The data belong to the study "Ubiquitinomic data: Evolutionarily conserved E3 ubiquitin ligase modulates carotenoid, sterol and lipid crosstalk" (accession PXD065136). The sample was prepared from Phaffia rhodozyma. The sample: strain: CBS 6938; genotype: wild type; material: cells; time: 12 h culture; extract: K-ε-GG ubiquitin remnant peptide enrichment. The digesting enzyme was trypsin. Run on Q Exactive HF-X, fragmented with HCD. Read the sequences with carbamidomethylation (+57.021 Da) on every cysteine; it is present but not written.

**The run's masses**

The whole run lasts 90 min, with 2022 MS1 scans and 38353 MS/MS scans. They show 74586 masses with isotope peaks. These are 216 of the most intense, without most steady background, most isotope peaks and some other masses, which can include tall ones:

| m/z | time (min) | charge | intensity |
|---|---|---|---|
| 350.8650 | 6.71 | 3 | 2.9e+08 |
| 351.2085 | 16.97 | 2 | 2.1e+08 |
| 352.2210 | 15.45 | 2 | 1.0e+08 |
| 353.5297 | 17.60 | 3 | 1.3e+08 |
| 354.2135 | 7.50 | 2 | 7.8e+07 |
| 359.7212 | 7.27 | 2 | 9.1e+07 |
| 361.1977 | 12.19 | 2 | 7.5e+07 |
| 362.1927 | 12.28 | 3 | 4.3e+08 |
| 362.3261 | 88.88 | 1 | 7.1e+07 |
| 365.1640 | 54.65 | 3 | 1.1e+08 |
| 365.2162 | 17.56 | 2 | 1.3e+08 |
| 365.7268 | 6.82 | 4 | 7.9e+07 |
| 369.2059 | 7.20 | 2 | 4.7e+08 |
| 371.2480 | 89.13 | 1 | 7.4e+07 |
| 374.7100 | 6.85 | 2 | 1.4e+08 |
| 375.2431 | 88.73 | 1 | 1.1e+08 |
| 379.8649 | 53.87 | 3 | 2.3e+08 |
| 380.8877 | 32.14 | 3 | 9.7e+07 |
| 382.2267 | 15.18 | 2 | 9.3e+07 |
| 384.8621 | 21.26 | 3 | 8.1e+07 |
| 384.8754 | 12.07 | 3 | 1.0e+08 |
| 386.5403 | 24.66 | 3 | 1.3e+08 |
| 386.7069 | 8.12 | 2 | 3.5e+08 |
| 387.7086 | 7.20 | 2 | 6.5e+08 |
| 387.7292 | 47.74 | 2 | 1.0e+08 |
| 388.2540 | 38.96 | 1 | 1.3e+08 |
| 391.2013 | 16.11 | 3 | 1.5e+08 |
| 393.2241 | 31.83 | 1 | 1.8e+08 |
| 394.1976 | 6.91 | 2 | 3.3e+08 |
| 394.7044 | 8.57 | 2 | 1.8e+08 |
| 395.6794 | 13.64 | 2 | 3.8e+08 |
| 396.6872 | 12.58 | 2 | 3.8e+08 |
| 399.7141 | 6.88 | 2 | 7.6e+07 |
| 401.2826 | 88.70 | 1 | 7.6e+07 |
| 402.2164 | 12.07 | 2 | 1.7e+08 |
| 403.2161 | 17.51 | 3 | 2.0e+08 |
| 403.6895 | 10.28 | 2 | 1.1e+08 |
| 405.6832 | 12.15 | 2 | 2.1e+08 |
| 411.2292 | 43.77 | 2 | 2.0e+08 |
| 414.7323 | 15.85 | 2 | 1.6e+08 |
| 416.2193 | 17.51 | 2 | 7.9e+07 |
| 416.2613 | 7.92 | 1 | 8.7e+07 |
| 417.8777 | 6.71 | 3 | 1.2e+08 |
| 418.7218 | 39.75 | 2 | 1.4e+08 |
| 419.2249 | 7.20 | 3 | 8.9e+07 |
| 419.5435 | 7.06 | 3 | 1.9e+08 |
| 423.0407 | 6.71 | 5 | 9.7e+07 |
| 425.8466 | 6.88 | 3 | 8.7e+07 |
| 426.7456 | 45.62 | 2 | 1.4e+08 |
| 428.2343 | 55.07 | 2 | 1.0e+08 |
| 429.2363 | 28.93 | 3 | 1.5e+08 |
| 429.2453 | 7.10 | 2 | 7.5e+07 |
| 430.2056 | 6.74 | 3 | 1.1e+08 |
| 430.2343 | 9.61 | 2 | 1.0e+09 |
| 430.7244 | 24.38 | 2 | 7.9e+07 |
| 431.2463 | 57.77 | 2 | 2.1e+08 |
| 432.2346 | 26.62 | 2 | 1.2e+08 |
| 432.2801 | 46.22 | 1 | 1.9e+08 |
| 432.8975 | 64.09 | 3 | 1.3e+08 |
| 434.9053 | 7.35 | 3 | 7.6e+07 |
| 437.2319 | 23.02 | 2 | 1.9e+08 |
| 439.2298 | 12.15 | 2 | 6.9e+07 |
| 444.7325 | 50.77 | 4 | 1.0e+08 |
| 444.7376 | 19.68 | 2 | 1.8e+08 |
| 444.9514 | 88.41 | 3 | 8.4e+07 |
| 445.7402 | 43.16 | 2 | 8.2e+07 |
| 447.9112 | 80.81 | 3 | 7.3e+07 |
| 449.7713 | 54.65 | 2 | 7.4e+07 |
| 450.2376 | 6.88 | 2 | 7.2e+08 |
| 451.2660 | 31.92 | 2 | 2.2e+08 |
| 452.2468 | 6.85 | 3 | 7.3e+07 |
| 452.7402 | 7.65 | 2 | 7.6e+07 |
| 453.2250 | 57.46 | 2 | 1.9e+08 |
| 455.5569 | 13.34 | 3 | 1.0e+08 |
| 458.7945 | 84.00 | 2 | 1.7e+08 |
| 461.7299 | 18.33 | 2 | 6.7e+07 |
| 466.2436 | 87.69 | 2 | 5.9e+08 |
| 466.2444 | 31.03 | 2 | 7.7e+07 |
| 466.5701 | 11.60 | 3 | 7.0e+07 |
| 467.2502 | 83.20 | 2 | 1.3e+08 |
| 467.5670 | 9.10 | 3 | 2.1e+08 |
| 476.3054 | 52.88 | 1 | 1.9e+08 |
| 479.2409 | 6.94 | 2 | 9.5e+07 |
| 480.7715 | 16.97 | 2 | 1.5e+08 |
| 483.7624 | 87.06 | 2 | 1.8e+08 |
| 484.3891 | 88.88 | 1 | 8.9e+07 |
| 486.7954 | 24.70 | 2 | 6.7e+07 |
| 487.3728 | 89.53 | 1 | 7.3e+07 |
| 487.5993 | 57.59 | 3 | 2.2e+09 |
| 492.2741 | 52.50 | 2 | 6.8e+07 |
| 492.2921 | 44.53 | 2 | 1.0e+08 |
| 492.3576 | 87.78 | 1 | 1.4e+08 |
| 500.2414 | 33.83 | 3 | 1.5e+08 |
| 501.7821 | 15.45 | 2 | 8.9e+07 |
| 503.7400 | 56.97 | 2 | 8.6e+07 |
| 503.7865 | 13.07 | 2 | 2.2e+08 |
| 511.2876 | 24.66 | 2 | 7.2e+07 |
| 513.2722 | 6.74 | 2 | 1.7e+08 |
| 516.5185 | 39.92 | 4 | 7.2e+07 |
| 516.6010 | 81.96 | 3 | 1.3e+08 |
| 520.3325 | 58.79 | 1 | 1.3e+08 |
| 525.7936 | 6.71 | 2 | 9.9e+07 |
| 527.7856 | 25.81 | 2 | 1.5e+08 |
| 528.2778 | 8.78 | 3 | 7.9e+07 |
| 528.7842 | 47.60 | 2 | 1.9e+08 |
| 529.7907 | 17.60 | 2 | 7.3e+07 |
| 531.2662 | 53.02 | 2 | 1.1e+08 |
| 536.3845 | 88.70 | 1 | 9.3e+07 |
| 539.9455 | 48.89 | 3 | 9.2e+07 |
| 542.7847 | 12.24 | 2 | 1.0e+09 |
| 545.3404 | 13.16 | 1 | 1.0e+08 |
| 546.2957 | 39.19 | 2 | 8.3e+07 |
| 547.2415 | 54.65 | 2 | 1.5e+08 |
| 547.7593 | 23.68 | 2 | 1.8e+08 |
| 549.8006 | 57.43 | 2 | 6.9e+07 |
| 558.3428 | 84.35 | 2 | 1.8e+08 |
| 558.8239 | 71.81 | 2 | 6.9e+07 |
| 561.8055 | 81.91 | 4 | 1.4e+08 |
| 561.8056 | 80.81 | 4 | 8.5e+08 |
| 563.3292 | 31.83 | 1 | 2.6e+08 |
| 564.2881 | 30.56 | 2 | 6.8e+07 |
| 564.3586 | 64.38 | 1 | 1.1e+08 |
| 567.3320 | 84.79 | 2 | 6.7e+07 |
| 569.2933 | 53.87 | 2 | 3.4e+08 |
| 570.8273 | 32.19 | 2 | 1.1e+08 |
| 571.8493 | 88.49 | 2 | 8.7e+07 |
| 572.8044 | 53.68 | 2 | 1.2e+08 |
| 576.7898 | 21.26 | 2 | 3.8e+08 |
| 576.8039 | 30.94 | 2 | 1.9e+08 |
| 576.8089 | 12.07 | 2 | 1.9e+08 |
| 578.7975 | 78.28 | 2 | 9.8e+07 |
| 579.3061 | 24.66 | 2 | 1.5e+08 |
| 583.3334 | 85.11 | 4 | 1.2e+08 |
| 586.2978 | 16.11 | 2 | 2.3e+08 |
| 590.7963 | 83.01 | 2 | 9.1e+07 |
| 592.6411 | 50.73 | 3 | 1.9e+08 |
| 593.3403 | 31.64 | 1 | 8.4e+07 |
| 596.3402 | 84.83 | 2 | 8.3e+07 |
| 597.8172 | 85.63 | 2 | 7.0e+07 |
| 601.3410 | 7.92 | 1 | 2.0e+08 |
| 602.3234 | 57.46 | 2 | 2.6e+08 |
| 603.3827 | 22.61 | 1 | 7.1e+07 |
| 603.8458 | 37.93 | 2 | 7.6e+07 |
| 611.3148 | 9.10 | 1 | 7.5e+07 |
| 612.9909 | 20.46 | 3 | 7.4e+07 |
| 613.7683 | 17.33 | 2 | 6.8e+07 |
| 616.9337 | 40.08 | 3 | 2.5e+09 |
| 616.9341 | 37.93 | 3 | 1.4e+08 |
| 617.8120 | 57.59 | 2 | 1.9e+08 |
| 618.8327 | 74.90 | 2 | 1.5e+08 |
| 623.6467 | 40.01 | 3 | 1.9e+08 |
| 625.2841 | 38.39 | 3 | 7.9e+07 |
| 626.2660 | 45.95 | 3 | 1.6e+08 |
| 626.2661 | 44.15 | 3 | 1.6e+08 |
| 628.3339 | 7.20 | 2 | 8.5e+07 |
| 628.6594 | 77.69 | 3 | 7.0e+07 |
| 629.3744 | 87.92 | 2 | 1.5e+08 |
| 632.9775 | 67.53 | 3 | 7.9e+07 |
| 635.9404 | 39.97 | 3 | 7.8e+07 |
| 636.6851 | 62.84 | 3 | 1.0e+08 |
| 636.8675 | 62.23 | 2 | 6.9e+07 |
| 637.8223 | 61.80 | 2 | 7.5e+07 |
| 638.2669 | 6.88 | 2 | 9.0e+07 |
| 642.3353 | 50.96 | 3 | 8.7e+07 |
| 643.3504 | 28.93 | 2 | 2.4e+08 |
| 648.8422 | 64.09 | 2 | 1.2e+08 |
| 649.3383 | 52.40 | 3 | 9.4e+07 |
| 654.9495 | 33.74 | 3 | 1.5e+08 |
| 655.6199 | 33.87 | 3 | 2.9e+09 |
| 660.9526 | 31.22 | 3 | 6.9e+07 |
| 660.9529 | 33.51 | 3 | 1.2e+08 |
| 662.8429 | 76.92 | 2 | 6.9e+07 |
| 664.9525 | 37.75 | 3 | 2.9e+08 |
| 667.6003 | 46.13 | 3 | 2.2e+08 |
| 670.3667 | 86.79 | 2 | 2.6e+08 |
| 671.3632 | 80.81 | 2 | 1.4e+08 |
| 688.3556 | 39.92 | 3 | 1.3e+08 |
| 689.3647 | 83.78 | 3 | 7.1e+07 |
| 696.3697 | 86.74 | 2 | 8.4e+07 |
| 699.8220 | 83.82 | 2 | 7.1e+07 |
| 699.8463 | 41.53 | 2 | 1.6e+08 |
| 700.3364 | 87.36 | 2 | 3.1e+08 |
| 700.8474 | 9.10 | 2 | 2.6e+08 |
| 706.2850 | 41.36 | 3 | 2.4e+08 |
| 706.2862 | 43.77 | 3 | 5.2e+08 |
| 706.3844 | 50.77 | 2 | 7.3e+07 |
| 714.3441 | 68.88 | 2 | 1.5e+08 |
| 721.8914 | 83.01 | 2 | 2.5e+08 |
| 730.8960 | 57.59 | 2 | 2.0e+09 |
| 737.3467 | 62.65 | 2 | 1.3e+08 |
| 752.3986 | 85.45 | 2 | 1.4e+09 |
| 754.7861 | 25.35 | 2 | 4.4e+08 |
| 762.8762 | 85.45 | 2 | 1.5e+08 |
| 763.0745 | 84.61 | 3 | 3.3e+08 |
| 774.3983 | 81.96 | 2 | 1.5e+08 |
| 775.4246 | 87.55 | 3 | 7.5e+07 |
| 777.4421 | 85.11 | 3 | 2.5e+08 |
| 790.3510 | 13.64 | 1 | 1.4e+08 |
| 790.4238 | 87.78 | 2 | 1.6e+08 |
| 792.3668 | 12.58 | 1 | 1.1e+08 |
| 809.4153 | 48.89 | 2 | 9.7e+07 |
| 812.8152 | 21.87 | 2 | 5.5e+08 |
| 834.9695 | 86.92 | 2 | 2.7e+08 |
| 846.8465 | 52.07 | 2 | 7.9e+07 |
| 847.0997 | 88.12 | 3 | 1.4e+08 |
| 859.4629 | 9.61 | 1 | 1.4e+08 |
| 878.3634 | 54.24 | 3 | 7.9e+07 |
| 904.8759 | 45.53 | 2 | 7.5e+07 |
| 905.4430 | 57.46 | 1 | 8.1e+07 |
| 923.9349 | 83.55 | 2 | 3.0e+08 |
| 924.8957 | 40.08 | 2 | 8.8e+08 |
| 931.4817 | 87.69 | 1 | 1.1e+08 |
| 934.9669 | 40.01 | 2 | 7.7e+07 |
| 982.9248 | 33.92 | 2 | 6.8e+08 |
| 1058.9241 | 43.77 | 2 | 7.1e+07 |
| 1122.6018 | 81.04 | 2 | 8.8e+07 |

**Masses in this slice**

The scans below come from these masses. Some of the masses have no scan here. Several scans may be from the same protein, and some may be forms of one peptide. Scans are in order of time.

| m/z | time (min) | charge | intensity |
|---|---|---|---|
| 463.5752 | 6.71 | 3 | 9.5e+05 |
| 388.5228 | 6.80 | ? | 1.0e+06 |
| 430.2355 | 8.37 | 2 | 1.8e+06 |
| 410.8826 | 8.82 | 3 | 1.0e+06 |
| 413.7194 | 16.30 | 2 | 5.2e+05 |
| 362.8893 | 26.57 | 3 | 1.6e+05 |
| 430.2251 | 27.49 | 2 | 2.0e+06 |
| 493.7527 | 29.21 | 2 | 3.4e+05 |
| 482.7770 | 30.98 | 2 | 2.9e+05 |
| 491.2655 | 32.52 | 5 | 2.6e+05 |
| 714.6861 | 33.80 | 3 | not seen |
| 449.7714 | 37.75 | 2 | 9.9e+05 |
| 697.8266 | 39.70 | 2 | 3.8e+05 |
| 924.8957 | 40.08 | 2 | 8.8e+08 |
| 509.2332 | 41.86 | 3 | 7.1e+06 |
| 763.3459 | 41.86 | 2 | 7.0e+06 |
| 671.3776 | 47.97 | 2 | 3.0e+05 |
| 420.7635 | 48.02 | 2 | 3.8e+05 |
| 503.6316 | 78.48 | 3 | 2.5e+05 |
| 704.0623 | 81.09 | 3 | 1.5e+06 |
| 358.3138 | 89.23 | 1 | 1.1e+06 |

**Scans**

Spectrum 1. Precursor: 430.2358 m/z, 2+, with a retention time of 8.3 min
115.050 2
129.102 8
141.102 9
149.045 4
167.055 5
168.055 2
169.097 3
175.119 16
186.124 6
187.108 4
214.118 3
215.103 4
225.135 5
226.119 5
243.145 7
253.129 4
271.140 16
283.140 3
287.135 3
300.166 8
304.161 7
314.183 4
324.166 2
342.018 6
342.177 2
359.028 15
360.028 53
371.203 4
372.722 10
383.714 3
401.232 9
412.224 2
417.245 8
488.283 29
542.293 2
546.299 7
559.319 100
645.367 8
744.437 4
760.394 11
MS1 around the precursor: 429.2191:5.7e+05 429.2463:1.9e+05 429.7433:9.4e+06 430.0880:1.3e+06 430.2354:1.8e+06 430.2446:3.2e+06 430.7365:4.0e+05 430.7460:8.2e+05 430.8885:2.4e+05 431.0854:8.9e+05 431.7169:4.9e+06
Peptide call: DVGGVKER
ID confidence: 0.60
Other candidates: another sequence or form (prob. 0.40)
Protein: Taurine catabolism dioxygenase TauD/TfdA (A0A0F7SNJ9, Phaffia rhodozyma), if the peptide is right
Assigned peaks: y1 = 175.119 | a2 = 187.108 | b2 = 215.103 | y2-NH3 = 287.135 | y2 = 304.161 | y6-H2O²⁺ = 314.183 | y7²⁺ = 372.722 | y6 = 645.367 | y7 = 744.437

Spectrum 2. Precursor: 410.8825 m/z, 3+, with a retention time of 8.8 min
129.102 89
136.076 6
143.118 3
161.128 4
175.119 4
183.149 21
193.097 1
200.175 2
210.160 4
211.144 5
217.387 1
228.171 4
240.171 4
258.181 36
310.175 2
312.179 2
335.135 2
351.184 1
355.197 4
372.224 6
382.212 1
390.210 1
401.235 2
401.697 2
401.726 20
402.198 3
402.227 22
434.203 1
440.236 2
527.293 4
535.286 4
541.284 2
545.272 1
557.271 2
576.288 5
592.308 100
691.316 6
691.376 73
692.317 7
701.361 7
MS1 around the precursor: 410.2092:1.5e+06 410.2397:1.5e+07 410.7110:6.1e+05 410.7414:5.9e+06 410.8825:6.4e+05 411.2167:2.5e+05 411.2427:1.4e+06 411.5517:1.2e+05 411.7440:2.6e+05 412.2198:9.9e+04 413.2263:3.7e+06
Peptide call: LRQEYTQHR
ID confidence: 0.90
Other candidates: none found
Protein: Mitochondrial zinc maintenance protein 1, mitochondrial (A0A0F7SJB7, Phaffia rhodozyma)
Assigned peaks: Imm-Y = 136.076 | y1 = 175.119 | y2 = 312.179 | y3 = 440.236 | b4 = 527.293 | y4 = 541.284

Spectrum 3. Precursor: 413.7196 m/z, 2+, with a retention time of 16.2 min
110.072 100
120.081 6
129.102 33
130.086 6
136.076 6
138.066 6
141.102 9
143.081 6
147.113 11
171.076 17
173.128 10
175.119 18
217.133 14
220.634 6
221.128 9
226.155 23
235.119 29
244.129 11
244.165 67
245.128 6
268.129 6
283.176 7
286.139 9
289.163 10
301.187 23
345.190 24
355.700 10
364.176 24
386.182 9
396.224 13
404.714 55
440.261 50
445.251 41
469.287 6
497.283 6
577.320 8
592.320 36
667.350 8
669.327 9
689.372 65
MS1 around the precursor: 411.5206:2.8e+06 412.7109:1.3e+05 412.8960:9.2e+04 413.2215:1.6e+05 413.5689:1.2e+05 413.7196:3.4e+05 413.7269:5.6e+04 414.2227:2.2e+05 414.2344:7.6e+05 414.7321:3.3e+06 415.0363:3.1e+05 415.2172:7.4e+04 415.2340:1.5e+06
Peptide call: HPFGVNR
ID confidence: 0.99
Other candidates: none found
Protein: Protein involved in plasmid maintenance/nuclear protein involved in lipid metabolism (A0A0F7SKE0, Phaffia rhodozyma)
Assigned peaks: Imm-H = 110.072 | Imm-F = 120.081 | y1 = 175.119 | int(PF-CO) = 217.133 | b2 = 235.119 | int(PF) = 245.128 | y2 = 289.163 | y6²⁺ = 345.190 | b3-H2O = 364.176 | parent-H2O²⁺ = 404.714 | y4 = 445.251 | y5 = 592.320 | y6 = 689.372

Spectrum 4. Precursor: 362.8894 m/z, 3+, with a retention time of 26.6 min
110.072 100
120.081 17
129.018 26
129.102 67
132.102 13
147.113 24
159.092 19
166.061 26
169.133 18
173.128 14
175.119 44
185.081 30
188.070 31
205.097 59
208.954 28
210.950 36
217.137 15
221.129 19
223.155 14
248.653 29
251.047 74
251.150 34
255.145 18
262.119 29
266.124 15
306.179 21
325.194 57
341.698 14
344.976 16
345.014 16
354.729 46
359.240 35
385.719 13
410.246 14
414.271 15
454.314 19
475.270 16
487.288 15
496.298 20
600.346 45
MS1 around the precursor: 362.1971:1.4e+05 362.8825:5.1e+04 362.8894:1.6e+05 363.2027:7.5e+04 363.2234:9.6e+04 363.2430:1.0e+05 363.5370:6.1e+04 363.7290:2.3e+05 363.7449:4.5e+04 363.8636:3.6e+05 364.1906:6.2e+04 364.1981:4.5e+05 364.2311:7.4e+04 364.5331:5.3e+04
Peptide call: IHQLVHALR
ID confidence: 0.99
Other candidates: none found
Protein: Extracellular protein SEL-1 and related proteins (A0A0F7SMD1, Phaffia rhodozyma)
Assigned peaks: Imm-H = 110.072 | y1 = 175.119 | a2 = 223.155 | y4²⁺ = 248.653 | b2 = 251.150 | y8³⁺ = 325.194 | y6²⁺ = 354.729 | y3 = 359.240 | y7-NH3²⁺ = 410.246 | b4-NH3 = 475.270 | y8²⁺ = 487.288 | y4 = 496.298

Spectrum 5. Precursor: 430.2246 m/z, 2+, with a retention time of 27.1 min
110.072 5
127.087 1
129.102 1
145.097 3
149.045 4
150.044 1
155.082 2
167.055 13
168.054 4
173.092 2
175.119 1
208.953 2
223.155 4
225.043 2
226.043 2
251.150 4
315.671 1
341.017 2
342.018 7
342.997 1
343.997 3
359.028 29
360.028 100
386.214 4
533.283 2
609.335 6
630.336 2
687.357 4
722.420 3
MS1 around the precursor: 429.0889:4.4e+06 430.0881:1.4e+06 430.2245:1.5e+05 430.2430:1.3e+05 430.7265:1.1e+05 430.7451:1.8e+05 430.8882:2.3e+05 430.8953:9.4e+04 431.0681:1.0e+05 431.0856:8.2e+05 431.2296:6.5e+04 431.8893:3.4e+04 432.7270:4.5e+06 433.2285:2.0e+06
Peptide call: TAGPFPNR
ID confidence: 0.90
Other candidates: none found
Protein: Mitochondrial zinc maintenance protein 1, mitochondrial (A0A0F7SJB7, Phaffia rhodozyma)
Assigned peaks: a2 = 145.097 | b2-H2O = 155.082 | b2 = 173.092 | y1 = 175.119 | y5²⁺ = 315.671 | y3 = 386.214 | y4 = 533.283 | y5 = 630.336 | y6 = 687.357

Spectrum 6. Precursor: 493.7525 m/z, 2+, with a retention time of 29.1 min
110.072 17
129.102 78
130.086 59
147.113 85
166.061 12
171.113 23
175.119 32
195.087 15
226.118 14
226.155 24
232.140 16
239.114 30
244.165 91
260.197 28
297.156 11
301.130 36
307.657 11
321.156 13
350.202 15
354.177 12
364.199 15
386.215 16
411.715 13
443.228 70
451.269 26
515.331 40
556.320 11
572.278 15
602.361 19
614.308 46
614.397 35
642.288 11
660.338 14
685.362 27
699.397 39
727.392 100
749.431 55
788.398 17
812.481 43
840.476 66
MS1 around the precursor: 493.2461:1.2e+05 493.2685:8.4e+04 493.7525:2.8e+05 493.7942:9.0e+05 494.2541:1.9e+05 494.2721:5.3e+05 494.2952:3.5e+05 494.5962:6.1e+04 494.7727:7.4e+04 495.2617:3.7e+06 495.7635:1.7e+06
Peptide call: TPQEMGVPK
ID confidence: 0.99
Other candidates: none found
Protein: Multidrug/pheromone exporter, ABC superfamily (A0A0F7SQF8, Phaffia rhodozyma)
Assigned peaks: y1-H2O = 129.102 | y1-NH3 = 130.086 | y1 = 147.113 | a2 = 171.113 | y2-H2O = 226.155 | y2 = 244.165 | y8²⁺ = 443.228 | int(PQEMGV) = 642.288 | y6 = 660.338 | y7 = 788.398

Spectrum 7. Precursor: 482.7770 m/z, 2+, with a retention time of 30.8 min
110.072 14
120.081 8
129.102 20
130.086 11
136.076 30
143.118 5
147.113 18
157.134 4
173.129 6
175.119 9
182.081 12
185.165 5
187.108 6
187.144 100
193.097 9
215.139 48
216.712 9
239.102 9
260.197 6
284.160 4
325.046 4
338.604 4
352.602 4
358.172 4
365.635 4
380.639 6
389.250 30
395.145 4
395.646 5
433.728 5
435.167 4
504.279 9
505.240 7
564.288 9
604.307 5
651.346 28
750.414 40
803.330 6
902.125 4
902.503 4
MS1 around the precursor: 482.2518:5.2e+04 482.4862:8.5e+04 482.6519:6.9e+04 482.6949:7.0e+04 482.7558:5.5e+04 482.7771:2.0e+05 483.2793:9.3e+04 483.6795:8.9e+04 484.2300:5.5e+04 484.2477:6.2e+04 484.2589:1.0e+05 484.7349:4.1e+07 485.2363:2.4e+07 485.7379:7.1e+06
Peptide call: TLVFDK(+114.04)K
ID confidence: 0.99
Other candidates: none found
Protein: Uncharacterized protein (A0A0F7SWN0, Phaffia rhodozyma)
Assigned peaks: Imm-F = 120.081 | y1-H2O = 129.102 | y1-NH3 = 130.086 | y1 = 147.113 | a2 = 187.144 | b2 = 215.139 | int(DK(+114.04)) = 358.172 | y2 = 389.250 | y3 = 504.279 | int(FDK(+114.04)) = 505.240 | int(VFDK(+114.04)) = 604.307 | y4 = 651.346 | y5 = 750.414

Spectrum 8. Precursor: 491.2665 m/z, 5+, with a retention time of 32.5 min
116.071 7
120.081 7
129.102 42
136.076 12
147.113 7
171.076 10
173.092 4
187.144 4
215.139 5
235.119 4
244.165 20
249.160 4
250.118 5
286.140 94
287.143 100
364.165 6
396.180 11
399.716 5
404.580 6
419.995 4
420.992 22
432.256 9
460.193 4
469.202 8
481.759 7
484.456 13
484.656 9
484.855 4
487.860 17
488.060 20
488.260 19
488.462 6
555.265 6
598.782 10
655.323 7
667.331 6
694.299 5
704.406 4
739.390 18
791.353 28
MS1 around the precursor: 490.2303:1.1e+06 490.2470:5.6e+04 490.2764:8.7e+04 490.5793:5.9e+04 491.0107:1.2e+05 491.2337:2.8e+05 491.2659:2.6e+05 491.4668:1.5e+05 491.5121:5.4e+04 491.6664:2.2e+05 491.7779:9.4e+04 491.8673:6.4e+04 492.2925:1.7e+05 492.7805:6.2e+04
Peptide call: KKPHVQKPAELNYKPGCICGK
ID confidence: 0.90
Other candidates: none found
Protein: Zinc finger, RING/FYVE/PHD-type (A0A0F7SJT7, Phaffia rhodozyma)
Assigned peaks: b2²⁺ = 129.102 | Imm-Y = 136.076 | y1 = 147.113 | y3 = 364.165 | y7²⁺ = 396.180 | parent-NH3⁵⁺ = 487.860 | parent-NH3⁵⁺ iso1 = 488.060 | parent-NH3⁵⁺ iso2 = 488.260 | parent-NH3⁵⁺ iso3 = 488.462 | y10²⁺ = 598.782 | y11²⁺ = 655.323 | y6 = 694.299 | y7 = 791.353

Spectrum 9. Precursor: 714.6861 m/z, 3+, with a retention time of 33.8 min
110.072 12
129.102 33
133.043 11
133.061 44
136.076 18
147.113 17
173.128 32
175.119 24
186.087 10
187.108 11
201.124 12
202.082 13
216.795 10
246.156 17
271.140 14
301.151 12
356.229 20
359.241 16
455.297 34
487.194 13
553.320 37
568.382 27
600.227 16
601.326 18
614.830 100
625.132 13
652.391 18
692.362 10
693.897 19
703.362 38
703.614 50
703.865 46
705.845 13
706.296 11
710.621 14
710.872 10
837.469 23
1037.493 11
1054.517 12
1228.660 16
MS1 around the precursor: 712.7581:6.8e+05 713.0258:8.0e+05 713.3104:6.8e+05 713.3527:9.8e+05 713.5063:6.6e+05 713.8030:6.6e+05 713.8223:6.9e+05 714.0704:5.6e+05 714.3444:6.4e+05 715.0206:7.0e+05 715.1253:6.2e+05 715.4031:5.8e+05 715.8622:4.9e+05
Peptide call: not identified

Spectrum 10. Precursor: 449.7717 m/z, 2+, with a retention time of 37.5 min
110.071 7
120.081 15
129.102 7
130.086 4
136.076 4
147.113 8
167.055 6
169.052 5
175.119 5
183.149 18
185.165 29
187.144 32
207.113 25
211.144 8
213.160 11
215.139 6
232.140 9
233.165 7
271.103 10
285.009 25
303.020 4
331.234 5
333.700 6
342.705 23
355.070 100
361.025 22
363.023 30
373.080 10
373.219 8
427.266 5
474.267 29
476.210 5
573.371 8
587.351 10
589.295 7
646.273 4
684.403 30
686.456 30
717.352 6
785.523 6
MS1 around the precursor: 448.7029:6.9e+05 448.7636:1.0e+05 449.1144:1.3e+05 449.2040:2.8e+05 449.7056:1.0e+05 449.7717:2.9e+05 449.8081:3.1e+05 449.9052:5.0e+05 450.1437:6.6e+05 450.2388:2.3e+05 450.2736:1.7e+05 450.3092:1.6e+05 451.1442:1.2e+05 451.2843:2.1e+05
Peptide call: TLPITPTR
ID confidence: 0.90
Other candidates: none found
Protein: Extracellular protein SEL-1 and related proteins (A0A0F7SMD1, Phaffia rhodozyma)
Assigned peaks: y1 = 175.119 | a2 = 187.144 | b2 = 215.139 | y6-H2O²⁺ = 333.700 | y6²⁺ = 342.705 | y3 = 373.219 | y4 = 474.267 | y5 = 587.351 | y6 = 684.403

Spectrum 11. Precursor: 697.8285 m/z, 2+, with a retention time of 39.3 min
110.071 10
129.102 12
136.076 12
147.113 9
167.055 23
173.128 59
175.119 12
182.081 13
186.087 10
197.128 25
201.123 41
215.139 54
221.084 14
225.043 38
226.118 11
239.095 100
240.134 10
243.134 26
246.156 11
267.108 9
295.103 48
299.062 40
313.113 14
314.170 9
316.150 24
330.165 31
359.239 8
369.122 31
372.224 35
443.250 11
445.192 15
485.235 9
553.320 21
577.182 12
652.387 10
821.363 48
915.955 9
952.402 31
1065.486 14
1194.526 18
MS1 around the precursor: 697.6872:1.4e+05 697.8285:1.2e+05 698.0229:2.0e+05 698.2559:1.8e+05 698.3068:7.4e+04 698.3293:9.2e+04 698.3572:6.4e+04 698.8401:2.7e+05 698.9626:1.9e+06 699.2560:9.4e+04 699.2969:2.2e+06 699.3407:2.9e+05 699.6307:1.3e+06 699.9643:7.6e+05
Peptide call: TVELMGADQSSEK
ID confidence: 0.90
Other candidates: none found
Protein: Zinc finger, RING/FYVE/PHD-type (A0A0F7SJT7, Phaffia rhodozyma)
Assigned peaks: y1-H2O = 129.102 | y1 = 147.113 | a2 = 173.128 | b2 = 201.123 | b3 = 330.165 | b4 = 443.250 | y8 = 821.363 | y9 = 952.402 | y10 = 1065.486 | y11 = 1194.526

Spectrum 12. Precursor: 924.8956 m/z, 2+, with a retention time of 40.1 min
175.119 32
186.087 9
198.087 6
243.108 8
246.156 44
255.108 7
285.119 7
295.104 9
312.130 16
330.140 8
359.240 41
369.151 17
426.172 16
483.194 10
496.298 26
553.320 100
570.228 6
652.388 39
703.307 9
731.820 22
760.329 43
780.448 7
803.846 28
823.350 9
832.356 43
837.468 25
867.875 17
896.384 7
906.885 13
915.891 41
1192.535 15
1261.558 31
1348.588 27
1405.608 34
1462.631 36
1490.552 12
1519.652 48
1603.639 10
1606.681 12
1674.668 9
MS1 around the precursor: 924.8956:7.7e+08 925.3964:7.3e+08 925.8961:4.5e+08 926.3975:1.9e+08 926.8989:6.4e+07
Peptide call: no peptide assigned

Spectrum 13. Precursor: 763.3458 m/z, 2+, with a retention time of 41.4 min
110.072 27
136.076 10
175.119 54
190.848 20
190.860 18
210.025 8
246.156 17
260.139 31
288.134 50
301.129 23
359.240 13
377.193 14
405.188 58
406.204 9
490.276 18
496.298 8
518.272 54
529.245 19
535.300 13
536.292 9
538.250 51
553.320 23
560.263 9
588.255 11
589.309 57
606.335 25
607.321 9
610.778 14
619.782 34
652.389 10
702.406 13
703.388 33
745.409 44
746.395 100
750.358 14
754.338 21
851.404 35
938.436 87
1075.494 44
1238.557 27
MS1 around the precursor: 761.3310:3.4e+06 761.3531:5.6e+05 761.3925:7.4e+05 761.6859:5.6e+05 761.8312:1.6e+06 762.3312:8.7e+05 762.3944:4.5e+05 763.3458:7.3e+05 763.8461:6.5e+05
Peptide call: TWYHSTCLASSGR
ID confidence: 0.99
Other candidates: none found
Protein: Zinc finger, RING/FYVE/PHD-type (A0A0F7SJT7, Phaffia rhodozyma)
Assigned peaks: Imm-H = 110.072 | Imm-Y = 136.076 | y1 = 175.119 | a2 = 260.139 | b2 = 288.134 | int(YH) = 301.129 | y4 = 406.204 | y10-H2O²⁺ = 529.245 | y10²⁺ = 538.250 | a4 = 560.263 | b4 = 588.255 | y11-H2O²⁺ = 610.778 | y11²⁺ = 619.782 | y7 = 750.358 | parent-H2O²⁺ = 754.338 | y8 = 851.404 | y9 = 938.436 | y10 = 1075.494 | y11 = 1238.557

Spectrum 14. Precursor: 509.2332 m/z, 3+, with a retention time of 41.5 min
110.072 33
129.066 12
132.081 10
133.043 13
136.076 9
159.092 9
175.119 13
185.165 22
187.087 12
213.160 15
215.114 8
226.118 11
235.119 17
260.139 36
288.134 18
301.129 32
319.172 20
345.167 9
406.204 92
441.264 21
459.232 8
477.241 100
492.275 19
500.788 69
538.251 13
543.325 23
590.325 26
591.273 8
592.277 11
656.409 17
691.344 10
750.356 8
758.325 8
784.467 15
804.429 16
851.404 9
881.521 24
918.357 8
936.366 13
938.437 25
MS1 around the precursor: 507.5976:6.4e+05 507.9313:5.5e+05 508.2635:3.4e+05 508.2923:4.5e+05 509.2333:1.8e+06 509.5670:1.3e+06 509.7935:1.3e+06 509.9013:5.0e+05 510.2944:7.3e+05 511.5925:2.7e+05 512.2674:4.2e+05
Same neutral mass as scan 13, at another charge and at about the same time. Shared peaks include that scan's b2, y1, y4, y7, y8, y9 and y10²⁺.
Peptide call: TWYHSTCLASSGR
ID confidence: 0.99
Other candidates: none found
Protein: Zinc finger, RING/FYVE/PHD-type (A0A0F7SJT7, Phaffia rhodozyma)
Assigned peaks: Imm-H = 110.072 | Imm-C(cam) = 133.043 | Imm-Y = 136.076 | Imm-W = 159.092 | y1 = 175.119 | y2-NH3 = 215.114 | a2 = 260.139 | b2 = 288.134 | int(YH) = 301.129 | y3 = 319.172 | y4 = 406.204 | y5-H2O = 459.232 | y5 = 477.241 | y10²⁺ = 538.251 | y6 = 590.325 | y7 = 750.356 | b6-H2O = 758.325 | y8 = 851.404 | b7-H2O = 918.357 | b7 = 936.366 | y9 = 938.437
Further peaks fit a co-eluting peptide: HPQLPTIGR (2+), giving b2 = 235.119 | y5 = 543.325 | y6 = 656.409 | y7 = 784.467 | y8 = 881.521

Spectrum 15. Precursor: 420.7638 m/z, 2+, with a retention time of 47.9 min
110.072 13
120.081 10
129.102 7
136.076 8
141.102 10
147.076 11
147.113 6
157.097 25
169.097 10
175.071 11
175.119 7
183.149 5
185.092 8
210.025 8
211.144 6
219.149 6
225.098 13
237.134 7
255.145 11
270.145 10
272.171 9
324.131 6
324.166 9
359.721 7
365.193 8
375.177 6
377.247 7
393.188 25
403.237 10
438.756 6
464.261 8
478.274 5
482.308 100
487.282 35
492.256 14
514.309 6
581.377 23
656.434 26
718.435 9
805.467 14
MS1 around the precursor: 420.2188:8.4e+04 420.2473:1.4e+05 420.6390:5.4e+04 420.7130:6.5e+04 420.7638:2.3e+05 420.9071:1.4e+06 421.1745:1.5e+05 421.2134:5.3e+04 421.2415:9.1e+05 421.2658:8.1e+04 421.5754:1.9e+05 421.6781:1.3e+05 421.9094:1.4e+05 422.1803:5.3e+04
Peptide call: SPPLLSVK
ID confidence: 0.90
Other candidates: none found
Protein: Multidrug/pheromone exporter, ABC superfamily (A0A0F7SQF8, Phaffia rhodozyma)
Assigned peaks: y1-H2O = 129.102 | y1 = 147.113 | a2 = 157.097 | b2 = 185.092 | y7²⁺ = 377.247 | y6 = 656.434
Further peaks fit a co-eluting peptide: SSIPASHVPLPR (3+), giving b2 = 175.071 | y1 = 175.119 | y2 = 272.171 | y4 = 482.308 | y5 = 581.377 | y6 = 718.435 | y7 = 805.467

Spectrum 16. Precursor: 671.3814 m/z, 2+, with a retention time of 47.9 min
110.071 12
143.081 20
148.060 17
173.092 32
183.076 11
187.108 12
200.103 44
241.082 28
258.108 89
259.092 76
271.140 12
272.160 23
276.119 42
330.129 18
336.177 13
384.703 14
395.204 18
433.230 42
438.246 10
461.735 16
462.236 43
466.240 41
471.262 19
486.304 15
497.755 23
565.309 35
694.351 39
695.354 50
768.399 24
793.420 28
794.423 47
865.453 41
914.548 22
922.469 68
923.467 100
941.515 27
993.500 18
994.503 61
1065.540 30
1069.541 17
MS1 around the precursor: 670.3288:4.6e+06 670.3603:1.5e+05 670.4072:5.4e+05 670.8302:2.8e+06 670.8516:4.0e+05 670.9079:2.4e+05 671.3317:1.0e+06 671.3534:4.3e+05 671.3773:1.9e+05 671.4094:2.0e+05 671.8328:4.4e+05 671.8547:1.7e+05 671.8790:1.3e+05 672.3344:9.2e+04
Peptide call: SVITPQLQQTAR
ID confidence: 0.60
Other candidates: another sequence or form (prob. 0.40)
Protein: Mitochondrial zinc maintenance protein 1, mitochondrial (A0A0F7SJB7, Phaffia rhodozyma), if the peptide is right
Assigned peaks: b2 = 187.108 | y8²⁺ = 471.262 | y8 = 941.515

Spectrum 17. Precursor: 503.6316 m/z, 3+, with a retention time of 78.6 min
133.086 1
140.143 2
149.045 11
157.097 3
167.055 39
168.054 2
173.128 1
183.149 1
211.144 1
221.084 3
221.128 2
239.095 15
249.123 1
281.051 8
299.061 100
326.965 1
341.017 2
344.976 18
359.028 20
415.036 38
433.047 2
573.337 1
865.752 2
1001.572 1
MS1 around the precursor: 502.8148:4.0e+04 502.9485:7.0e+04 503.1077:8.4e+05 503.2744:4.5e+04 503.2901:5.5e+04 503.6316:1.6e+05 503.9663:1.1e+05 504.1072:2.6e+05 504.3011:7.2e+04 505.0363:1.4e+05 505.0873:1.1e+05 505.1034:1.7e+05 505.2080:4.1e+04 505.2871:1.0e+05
Peptide call: SPPLLSVK(+114.04)DIAVR
ID confidence: 0.60
Other candidates: another sequence or form (prob. 0.40)
Protein: Multidrug/pheromone exporter, ABC superfamily (A0A0F7SQF8, Phaffia rhodozyma), if the peptide is right
Assigned peaks: a2 = 157.097 | y5 = 573.337 | y8 = 1001.572

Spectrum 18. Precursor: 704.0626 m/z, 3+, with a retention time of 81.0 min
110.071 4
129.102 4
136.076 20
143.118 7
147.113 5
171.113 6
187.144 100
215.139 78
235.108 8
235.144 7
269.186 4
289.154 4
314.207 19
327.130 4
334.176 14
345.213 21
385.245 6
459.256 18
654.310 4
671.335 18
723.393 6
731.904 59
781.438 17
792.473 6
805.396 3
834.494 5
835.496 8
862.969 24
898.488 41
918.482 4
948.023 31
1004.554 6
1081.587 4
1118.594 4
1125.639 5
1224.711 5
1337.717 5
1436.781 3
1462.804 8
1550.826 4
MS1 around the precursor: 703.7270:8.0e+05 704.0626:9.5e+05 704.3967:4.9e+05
Peptide call: TLVAYVPQRPSLLPDNPTK via the M+1 peak
ID confidence: 0.99
Other candidates: none found
Protein: Multidrug/pheromone exporter, ABC superfamily (A0A0F7SQF8, Phaffia rhodozyma)
Assigned peaks: y1-H2O = 129.102 | Imm-Y = 136.076 | int(VA-CO) = 143.118 | y1 = 147.113 | int(VA) = 171.113 | a2 = 187.144 | b2 = 215.139 | int(AY) = 235.108 | b3 = 314.207 | int(PDN) = 327.130 | int(VAY) = 334.176 | y3 = 345.213 | b4 = 385.245 | y4 = 459.256 | y6-NH3 = 654.310 | y6 = 671.335 | y13-NH3²⁺ = 723.393 | y13²⁺ = 731.904 | y14²⁺ = 781.438 | y15²⁺ = 862.969 | y16²⁺ = 898.488 | y17²⁺ = 948.023 | y10 = 1081.587 | b10 = 1125.639 | y13 = 1462.804

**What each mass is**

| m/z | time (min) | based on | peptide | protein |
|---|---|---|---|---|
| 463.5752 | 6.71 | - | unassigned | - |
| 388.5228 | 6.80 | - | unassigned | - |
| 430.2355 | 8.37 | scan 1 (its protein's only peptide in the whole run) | DVGGVKER (uncertain) | Taurine catabolism dioxygenase TauD/TfdA (A0A0F7SNJ9), if the peptide is right (rests on one peptide) |
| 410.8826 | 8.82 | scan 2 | LRQEYTQHR | Mitochondrial zinc maintenance protein 1, mitochondrial (A0A0F7SJB7) |
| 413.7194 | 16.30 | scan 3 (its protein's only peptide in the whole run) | HPFGVNR | Protein involved in plasmid maintenance/nuclear protein involved in lipid metabolism (A0A0F7SKE0) (rests on one peptide) |
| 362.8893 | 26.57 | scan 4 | IHQLVHALR | Extracellular protein SEL-1 and related proteins (A0A0F7SMD1) |
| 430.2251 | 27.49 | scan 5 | TAGPFPNR | Mitochondrial zinc maintenance protein 1, mitochondrial (A0A0F7SJB7) |
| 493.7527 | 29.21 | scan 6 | TPQEMGVPK | Multidrug/pheromone exporter, ABC superfamily (A0A0F7SQF8) |
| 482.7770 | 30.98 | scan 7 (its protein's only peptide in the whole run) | TLVFDK(+114.04)K | Uncharacterized protein (A0A0F7SWN0) (rests on one peptide) |
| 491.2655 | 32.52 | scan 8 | KKPHVQKPAELNYKPGCICGK | Zinc finger, RING/FYVE/PHD-type (A0A0F7SJT7) |
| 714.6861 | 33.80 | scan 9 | unassigned | - |
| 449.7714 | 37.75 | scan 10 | TLPITPTR | Extracellular protein SEL-1 and related proteins (A0A0F7SMD1) |
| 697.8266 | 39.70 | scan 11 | TVELMGADQSSEK | Zinc finger, RING/FYVE/PHD-type (A0A0F7SJT7) |
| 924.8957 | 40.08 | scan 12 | unassigned | - |
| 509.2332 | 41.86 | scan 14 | TWYHSTCLASSGR | Zinc finger, RING/FYVE/PHD-type (A0A0F7SJT7) |
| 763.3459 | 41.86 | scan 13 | TWYHSTCLASSGR | Zinc finger, RING/FYVE/PHD-type (A0A0F7SJT7) |
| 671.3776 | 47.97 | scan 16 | SVITPQLQQTAR (uncertain) | Mitochondrial zinc maintenance protein 1, mitochondrial (A0A0F7SJB7), if the peptide is right |
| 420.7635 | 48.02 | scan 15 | SPPLLSVK | Multidrug/pheromone exporter, ABC superfamily (A0A0F7SQF8) |
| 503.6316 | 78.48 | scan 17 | SPPLLSVK(+114.04)DIAVR (uncertain) | Multidrug/pheromone exporter, ABC superfamily (A0A0F7SQF8), if the peptide is right |
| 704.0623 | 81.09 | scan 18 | TLVAYVPQRPSLLPDNPTK via the M+1 peak | Multidrug/pheromone exporter, ABC superfamily (A0A0F7SQF8) |
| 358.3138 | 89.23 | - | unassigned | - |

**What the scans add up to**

- Scans 2 and 5: 2 peptides of Mitochondrial zinc maintenance protein 1, mitochondrial (A0A0F7SJB7, Phaffia rhodozyma). These scans cover residues 41-49 and 116-123 of its 138 residues. Scan 16 may belong here too.
- Scans 4 and 10: 2 peptides of Extracellular protein SEL-1 and related proteins (A0A0F7SMD1, Phaffia rhodozyma). These scans cover residues 126-134 and 309-316 of its 969 residues.
- Scans 6, 15 and 18: 3 peptides of Multidrug/pheromone exporter, ABC superfamily (A0A0F7SQF8, Phaffia rhodozyma). These scans cover residues 2-9, 71-79 and 82-100 of its 275 residues. Scan 17 may belong here too.
- Scans 8, 11, 13 and 14: 3 peptides of Zinc finger, RING/FYVE/PHD-type (A0A0F7SJT7, Phaffia rhodozyma). These scans cover residues 188-200, 208-228 and 251-263 of its 480 residues.